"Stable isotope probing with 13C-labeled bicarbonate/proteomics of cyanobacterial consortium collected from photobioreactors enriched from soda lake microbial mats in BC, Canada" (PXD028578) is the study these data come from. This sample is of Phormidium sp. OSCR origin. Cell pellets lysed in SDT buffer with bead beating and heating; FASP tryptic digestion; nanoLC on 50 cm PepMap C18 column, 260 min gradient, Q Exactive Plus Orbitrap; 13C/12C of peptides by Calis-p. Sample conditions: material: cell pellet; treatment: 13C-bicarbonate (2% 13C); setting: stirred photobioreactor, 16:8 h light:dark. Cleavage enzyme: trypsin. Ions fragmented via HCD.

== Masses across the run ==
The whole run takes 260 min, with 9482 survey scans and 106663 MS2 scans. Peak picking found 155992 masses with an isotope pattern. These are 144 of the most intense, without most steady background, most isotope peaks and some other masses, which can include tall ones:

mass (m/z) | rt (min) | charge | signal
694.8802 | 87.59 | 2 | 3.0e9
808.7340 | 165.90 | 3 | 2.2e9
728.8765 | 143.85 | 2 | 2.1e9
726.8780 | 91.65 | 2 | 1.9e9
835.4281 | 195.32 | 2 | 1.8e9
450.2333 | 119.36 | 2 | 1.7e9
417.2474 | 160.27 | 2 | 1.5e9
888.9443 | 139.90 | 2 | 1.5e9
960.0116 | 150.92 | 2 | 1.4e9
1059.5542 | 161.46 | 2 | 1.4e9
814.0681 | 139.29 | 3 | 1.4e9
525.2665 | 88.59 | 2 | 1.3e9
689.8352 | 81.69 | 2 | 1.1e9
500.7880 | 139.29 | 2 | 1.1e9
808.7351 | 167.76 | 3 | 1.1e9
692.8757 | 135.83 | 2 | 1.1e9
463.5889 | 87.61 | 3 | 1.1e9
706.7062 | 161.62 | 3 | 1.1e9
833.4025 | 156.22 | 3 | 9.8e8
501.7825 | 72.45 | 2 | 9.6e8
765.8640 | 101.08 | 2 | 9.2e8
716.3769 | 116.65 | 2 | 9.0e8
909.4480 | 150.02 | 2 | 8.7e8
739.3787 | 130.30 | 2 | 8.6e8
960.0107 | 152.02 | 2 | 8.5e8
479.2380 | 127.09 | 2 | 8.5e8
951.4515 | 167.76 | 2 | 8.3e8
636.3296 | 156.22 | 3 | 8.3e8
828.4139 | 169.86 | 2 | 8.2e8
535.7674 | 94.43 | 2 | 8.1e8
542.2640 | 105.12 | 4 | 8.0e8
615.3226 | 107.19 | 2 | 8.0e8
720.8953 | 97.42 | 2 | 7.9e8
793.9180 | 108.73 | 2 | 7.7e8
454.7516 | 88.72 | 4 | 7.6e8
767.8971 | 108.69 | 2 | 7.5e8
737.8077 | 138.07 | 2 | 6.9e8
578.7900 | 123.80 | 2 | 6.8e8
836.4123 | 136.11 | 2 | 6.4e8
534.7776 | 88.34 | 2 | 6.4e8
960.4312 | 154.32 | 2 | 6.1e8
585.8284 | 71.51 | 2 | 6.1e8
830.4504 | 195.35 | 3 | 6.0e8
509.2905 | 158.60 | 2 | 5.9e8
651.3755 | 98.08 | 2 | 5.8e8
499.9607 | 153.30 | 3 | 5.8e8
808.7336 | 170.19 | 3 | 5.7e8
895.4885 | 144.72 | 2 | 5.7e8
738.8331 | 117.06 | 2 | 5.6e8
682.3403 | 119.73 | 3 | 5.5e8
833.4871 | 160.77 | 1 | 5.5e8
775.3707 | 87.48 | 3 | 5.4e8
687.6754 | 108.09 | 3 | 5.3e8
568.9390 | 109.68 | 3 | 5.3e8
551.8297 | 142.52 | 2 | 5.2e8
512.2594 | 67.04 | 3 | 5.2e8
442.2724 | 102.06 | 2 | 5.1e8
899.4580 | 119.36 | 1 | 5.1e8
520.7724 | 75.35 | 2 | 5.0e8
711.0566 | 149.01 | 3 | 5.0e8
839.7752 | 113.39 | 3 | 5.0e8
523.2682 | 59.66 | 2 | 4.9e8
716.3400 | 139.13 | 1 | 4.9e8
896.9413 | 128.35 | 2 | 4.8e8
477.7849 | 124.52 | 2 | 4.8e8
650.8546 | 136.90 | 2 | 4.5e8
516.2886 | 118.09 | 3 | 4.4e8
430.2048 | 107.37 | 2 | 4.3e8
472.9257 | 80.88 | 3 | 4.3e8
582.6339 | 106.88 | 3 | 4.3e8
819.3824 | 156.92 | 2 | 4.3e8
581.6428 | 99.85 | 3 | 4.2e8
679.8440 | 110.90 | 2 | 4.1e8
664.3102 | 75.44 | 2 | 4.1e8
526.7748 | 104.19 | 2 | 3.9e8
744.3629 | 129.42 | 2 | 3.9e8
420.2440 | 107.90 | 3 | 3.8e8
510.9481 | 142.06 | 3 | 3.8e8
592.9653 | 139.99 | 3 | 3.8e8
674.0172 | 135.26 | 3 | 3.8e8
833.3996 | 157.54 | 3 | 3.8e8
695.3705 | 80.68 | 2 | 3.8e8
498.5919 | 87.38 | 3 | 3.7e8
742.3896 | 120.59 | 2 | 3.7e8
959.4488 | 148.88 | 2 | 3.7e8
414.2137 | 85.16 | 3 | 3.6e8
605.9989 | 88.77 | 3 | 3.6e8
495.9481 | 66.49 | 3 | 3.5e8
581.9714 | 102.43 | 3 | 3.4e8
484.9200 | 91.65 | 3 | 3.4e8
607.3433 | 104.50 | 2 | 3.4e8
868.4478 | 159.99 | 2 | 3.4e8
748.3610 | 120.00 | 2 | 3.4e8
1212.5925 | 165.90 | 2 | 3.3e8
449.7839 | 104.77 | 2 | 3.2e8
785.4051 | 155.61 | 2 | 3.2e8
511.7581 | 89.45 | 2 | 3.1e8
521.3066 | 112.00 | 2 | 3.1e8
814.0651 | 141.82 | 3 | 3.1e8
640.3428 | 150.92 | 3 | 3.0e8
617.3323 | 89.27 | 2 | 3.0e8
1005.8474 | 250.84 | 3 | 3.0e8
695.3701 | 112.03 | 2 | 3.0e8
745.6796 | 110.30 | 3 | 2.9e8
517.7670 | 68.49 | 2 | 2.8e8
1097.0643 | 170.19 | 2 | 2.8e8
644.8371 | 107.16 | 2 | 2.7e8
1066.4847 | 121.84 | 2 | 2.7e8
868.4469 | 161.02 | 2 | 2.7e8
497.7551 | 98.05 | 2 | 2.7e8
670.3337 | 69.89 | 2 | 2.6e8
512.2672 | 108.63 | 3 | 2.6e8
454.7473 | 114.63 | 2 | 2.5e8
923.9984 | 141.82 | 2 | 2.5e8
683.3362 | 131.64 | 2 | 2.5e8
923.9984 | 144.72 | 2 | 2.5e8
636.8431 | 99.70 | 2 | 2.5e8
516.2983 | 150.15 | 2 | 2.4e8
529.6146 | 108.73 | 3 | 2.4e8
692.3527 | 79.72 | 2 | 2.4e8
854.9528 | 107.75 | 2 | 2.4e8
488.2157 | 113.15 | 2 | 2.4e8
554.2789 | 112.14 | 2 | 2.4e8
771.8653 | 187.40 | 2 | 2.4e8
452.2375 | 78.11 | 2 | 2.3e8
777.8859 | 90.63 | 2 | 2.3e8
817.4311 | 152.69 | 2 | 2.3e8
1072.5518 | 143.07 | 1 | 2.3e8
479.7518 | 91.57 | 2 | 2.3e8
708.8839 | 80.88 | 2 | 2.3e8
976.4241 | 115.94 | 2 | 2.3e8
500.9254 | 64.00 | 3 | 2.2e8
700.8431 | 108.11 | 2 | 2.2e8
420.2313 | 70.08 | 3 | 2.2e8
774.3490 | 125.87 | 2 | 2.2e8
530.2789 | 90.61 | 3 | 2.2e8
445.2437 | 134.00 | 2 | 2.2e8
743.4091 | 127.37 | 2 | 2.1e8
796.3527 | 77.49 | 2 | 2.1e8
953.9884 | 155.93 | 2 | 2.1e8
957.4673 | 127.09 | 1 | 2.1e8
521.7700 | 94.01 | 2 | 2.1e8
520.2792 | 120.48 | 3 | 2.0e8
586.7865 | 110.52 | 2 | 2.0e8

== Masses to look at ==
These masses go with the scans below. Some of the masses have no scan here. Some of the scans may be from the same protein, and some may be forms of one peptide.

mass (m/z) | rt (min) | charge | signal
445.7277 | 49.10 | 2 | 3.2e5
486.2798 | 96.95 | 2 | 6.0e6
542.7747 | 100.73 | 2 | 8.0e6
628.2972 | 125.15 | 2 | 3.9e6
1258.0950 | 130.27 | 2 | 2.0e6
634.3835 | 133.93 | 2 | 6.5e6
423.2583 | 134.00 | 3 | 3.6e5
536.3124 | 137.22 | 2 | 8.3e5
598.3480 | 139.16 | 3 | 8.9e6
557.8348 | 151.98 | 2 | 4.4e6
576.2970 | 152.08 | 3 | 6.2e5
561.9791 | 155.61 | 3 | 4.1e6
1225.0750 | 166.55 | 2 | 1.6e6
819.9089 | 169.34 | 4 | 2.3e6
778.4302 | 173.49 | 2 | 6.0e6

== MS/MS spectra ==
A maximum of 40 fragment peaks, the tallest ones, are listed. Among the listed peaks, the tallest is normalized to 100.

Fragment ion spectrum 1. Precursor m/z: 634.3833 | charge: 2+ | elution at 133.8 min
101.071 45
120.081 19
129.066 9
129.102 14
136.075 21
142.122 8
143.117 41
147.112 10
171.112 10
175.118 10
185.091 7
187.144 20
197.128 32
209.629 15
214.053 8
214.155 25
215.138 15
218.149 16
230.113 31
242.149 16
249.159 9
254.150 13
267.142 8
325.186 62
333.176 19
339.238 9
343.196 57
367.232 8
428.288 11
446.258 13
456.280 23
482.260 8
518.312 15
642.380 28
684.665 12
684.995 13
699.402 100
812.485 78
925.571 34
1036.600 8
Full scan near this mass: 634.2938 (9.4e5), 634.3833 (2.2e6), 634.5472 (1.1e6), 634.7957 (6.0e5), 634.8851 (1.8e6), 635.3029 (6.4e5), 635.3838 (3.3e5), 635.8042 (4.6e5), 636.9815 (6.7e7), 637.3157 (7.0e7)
Fragment assignments: [(147.11, "y1"), (218.15, "y2"), (333.18, "y3"), (446.26, "y4"), (642.38, "y6"), (699.40, "y7"), (812.49, "y8"), (925.57, "y9"), (215.14, "b2"), (343.20, "b3"), (456.28, "b4"), (129.10, "y1-H2O"), (1036.60, "y10-NH3"), (518.31, "y10-H2O 2+"), (197.13, "b2-H2O"), (325.19, "b3-H2O"), (187.14, "a2"), (428.29, "a4"), (143.12, "internal IG-CO"), (171.11, "internal IG"), (214.16, "internal QI-CO"), (230.11, "internal TQ"), (242.15, "internal QI"), (254.15, "internal GPV"), (367.23, "internal IGPV"), (101.07, "imm. Q")]
ID: ITQIIGPVIDAK [99%]

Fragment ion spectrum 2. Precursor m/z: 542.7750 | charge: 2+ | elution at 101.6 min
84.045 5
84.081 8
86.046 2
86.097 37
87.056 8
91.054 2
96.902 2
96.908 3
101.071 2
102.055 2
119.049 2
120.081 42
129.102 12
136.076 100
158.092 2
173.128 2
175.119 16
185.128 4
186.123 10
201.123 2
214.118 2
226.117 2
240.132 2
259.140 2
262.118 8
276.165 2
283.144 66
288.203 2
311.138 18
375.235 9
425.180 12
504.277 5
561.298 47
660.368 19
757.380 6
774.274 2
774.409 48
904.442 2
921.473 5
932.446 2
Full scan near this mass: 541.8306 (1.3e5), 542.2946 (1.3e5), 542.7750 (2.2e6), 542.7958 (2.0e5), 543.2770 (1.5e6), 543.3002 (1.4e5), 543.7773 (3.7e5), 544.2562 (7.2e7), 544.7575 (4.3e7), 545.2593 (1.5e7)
Fragment assignments: [(175.12, "y1"), (276.17, "y2"), (375.24, "y3"), (504.28, "y4"), (561.30, "y5"), (660.37, "y6"), (774.41, "y7"), (921.47, "y8"), (311.14, "b2"), (425.18, "b3"), (158.09, "y1-NH3"), (259.14, "y2-NH3"), (757.38, "y7-NH3"), (283.14, "a2"), (173.13, "internal VT-CO"), (186.12, "internal NV-CO"), (201.12, "internal VT"), (214.12, "internal NV"), (262.12, "internal FN"), (84.05, "imm. E-H2O"), (87.06, "imm. N"), (102.06, "imm. E"), (120.08, "imm. F"), (136.08, "imm. Y")]
ID: YFNVGEVTR [99%]

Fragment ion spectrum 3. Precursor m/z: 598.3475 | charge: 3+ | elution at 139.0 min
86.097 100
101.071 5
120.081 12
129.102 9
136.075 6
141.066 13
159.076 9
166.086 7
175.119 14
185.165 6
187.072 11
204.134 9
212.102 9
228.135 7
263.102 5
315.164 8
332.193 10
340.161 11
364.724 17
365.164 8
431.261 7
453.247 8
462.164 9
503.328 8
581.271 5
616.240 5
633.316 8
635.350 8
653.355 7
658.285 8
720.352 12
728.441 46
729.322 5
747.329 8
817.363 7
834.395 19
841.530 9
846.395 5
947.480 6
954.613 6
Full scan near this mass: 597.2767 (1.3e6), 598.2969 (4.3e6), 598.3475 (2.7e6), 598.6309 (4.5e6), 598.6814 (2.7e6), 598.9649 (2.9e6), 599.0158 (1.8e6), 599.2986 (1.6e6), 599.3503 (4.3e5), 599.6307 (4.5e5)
Fragment assignments: [(175.12, "y1"), (503.33, "y4"), (728.44, "y6"), (364.72, "y6 2+"), (841.53, "y7"), (954.61, "y8"), (187.07, "b2"), (159.08, "a2"), (212.10, "internal PN"), (340.16, "internal PNQ"), (453.25, "internal PNQL"), (86.10, "imm. L/I"), (101.07, "imm. Q")]
ID: ADPNQLTVILPQSLKR [90%]
Apparently also in the isolation window: M[+15.9949]QDAITAVINSSDVQGK [z=3] - y2 204.13, y3 332.19, y4 431.26, b4 462.16, y6 633.32, y7 720.35, b7 747.33, y8 834.40, y9 947.48

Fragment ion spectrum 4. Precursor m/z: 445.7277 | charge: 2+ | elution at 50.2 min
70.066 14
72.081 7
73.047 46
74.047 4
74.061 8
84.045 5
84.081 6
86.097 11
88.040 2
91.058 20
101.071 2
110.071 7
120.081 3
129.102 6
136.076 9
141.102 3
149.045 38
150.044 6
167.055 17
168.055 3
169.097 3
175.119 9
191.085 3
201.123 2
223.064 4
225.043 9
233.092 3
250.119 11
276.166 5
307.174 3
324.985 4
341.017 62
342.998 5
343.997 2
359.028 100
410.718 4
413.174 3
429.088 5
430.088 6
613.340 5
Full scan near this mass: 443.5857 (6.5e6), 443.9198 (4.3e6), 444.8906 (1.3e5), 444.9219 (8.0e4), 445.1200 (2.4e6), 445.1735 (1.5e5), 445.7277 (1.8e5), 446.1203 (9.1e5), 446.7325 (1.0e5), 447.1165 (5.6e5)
Fragment assignments: [(175.12, "y1"), (613.34, "y5"), (307.17, "y5 2+"), (250.12, "a2"), (70.07, "imm. P"), (86.10, "imm. L/I"), (136.08, "imm. Y")]
ID: NYPNNLR [70%]

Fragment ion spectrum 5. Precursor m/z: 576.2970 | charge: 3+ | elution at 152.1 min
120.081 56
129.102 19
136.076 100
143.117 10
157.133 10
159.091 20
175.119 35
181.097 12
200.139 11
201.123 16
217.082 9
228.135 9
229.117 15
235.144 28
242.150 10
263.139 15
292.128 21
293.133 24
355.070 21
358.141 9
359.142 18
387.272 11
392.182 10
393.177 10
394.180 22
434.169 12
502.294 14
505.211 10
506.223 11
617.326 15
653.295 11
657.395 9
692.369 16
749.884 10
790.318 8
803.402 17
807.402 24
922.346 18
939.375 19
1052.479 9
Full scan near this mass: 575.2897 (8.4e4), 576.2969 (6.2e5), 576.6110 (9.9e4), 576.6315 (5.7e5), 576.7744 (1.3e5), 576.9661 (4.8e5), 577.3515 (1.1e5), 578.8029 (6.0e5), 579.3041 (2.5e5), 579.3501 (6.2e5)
Fragment assignments: [(175.12, "y1"), (387.27, "y3"), (502.29, "y4"), (617.33, "y5"), (803.40, "y6"), (692.37, "y11 2+"), (749.88, "y12 2+"), (807.40, "y13 2+"), (229.12, "b2"), (201.12, "a2"), (159.09, "imm. W")]
ID: IDDDRPIVWDDLVR [99%]

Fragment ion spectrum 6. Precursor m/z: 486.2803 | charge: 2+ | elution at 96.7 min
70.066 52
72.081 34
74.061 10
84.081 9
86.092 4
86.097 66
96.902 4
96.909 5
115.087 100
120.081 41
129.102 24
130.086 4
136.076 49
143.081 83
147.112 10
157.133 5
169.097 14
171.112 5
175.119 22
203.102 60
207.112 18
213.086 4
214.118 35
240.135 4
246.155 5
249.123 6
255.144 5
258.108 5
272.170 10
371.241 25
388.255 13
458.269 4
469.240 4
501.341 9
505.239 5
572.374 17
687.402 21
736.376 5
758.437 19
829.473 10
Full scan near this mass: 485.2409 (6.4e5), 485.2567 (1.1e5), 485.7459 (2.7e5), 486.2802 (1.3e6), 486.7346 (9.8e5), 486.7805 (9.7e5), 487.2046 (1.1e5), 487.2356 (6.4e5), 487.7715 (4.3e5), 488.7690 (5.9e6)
Fragment assignments: [(147.11, "y1"), (388.26, "y4"), (501.34, "y5"), (572.37, "y6"), (687.40, "y7"), (758.44, "y8"), (829.47, "y9"), (143.08, "b2"), (214.12, "b3"), (129.10, "y1-H2O"), (130.09, "y1-NH3"), (115.09, "a2"), (171.11, "internal LG"), (258.11, "internal AAD"), (84.08, "imm. K-NH3"), (86.10, "imm. L/I")]
ID: AAAADALGALK [99%]

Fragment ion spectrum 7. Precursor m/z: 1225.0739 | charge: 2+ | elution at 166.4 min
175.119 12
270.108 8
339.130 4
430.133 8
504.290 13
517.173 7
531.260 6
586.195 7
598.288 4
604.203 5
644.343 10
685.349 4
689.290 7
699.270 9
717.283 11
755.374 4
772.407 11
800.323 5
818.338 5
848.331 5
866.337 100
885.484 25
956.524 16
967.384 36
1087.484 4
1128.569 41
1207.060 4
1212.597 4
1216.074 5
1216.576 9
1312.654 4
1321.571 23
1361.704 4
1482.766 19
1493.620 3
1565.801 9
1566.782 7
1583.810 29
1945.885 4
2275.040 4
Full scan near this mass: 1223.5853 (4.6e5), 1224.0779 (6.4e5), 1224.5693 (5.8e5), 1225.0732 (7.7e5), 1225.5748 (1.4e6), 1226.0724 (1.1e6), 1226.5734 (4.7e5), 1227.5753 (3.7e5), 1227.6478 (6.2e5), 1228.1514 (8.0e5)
Fragment assignments: [(866.34, "y8"), (967.38, "y9"), (1321.57, "y13"), (1493.62, "y15"), (531.26, "b5"), (644.34, "b6"), (772.41, "b7"), (885.48, "b8"), (956.52, "b9"), (1128.57, "b11"), (1312.65, "b13"), (685.35, "b14 2+"), (1482.77, "b15"), (1583.81, "b16"), (848.33, "y8-H2O"), (755.37, "b7-NH3"), (1565.80, "b16-H2O"), (1566.78, "b16-NH3"), (1216.07, "prec-H2O 2+"), (270.11, "internal GDP"), (517.17, "internal PGDC[+57.0215]S"), (604.20, "internal PGDC[+57.0215]SS"), (1216.58, "prec-H2O 2+ iso1")]
ID: MKEAALQIAGDPSGITPGDC[+57.0215]SSLM [90%]

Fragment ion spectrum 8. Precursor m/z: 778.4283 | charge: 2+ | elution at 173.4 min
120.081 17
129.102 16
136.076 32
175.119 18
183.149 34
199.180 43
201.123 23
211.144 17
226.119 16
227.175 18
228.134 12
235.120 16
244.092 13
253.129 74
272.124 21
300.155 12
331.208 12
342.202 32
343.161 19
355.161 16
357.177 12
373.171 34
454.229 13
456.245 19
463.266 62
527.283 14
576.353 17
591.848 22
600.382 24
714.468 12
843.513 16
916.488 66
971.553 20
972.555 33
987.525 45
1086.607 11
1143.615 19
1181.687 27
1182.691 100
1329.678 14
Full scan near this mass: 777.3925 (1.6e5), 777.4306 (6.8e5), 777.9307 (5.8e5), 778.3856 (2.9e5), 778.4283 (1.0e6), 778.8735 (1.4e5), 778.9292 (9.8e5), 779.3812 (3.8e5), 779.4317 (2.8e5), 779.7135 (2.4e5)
Fragment assignments: [(253.13, "y2"), (463.27, "y4"), (576.35, "y5"), (916.49, "y8"), (987.53, "y9"), (1143.62, "y11"), (1329.68, "y13"), (227.18, "b2"), (342.20, "b3"), (235.12, "y2-H2O"), (199.18, "a2"), (228.13, "internal AGV"), (244.09, "internal DAG"), (300.16, "internal LDA"), (343.16, "internal DAGV"), (357.18, "internal QDI"), (454.23, "internal PQDI")]
ID: LLDAGVAPQDIPLPH [99%]

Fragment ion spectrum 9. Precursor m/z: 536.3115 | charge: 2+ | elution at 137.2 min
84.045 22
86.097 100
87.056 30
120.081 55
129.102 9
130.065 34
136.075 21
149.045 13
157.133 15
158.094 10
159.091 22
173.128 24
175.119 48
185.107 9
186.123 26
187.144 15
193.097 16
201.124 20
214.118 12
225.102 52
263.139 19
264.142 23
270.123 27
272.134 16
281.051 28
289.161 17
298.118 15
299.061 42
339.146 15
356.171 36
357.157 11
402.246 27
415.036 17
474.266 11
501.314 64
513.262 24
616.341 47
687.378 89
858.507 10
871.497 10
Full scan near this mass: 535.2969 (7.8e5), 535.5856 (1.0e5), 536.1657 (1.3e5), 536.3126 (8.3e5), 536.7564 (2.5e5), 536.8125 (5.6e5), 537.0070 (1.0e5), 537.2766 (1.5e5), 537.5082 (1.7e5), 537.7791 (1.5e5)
Fragment assignments: [(175.12, "y1"), (687.38, "y6"), (871.50, "y8"), (201.12, "b2"), (158.09, "y1-NH3"), (173.13, "a2"), (86.10, "imm. L/I"), (87.06, "imm. N")]
ID: SIALVDNALR [30%]

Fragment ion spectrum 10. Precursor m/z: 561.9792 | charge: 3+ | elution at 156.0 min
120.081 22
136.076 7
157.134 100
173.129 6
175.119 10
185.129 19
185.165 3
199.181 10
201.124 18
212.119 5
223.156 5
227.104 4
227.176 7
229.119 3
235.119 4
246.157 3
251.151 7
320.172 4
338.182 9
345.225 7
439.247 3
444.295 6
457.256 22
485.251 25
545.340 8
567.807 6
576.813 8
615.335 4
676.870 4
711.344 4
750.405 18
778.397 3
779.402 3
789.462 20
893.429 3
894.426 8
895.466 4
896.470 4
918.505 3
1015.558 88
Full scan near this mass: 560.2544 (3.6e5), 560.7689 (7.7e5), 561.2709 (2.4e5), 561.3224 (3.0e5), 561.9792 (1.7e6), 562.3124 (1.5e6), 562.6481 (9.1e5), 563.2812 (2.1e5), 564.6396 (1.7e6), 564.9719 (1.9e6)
Fragment assignments: none
ID: no reliable match

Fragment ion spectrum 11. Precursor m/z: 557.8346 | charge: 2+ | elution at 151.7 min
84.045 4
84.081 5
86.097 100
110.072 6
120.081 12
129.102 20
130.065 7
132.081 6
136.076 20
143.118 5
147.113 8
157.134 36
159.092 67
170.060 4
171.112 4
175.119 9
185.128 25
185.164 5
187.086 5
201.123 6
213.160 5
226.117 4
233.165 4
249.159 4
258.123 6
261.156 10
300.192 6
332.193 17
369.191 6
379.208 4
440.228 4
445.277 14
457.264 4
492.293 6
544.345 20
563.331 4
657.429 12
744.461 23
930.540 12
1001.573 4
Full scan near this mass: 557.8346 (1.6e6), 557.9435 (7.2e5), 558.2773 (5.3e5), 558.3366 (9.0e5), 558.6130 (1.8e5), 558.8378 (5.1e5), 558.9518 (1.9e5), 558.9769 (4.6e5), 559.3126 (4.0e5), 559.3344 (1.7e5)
Fragment assignments: [(147.11, "y1"), (261.16, "y2"), (332.19, "y3"), (445.28, "y4"), (544.35, "y5"), (657.43, "y6"), (744.46, "y7"), (930.54, "y8"), (1001.57, "y9"), (185.13, "b2"), (129.10, "y1-H2O"), (457.26, "y8-NH3 2+"), (440.23, "b4-H2O"), (157.13, "a2"), (185.16, "internal IV-CO"), (201.12, "internal SI"), (213.16, "internal IV"), (258.12, "internal AW"), (300.19, "internal SIV"), (84.08, "imm. K-NH3"), (86.10, "imm. L/I"), (159.09, "imm. W")]
ID: IAWSIVIANK [99%]

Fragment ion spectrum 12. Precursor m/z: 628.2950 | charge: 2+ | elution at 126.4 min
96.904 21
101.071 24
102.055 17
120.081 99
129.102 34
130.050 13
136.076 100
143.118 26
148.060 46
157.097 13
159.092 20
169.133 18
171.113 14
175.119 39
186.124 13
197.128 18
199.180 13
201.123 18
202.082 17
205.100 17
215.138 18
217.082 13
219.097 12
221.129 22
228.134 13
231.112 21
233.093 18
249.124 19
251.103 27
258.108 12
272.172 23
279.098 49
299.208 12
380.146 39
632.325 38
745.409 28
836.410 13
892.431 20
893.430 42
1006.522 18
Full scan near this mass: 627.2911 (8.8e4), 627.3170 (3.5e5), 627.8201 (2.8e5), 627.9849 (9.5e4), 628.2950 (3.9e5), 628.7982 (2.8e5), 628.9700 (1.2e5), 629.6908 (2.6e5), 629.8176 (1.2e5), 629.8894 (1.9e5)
Fragment assignments: [(148.06, "y1"), (219.10, "y2"), (632.33, "y6"), (745.41, "y7"), (279.10, "b2"), (380.15, "b3"), (130.05, "y1-H2O"), (251.10, "a2"), (299.21, "internal LGK"), (102.06, "imm. E"), (136.08, "imm. Y")]
ID: YDTMLGKLDAE [99%]

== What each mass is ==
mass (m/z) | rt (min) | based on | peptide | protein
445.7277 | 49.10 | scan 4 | NYPNNLR (uncertain) | -
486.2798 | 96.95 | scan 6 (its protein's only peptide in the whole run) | AAAADALGALK | PBS lyase HEAT domain protein repeat-containing protein (K9VDG9) (rests on one peptide)
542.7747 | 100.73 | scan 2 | YFNVGEVTR | -
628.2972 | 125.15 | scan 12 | YDTMLGKLDAE | -
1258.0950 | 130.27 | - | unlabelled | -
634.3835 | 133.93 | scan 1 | ITQIIGPVIDAK | -
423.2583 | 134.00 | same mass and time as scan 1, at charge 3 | ITQIIGPVIDAK | -
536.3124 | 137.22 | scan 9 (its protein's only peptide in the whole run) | SIALVDNALR (only a guess) | ATPase associated with various cellular activities AAA_5 (K9VRA4), if the peptide is right (rests on one peptide)
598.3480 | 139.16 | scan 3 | ADPNQLTVILPQSLKR | -
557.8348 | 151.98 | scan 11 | IAWSIVIANK | -
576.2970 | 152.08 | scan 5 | IDDDRPIVWDDLVR | -
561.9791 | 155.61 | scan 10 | unlabelled | -
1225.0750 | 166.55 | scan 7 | MKEAALQIAGDPSGITPGDC[+57.0215]SSLM | -
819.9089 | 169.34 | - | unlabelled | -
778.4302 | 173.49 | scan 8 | LLDAGVAPQDIPLPH | -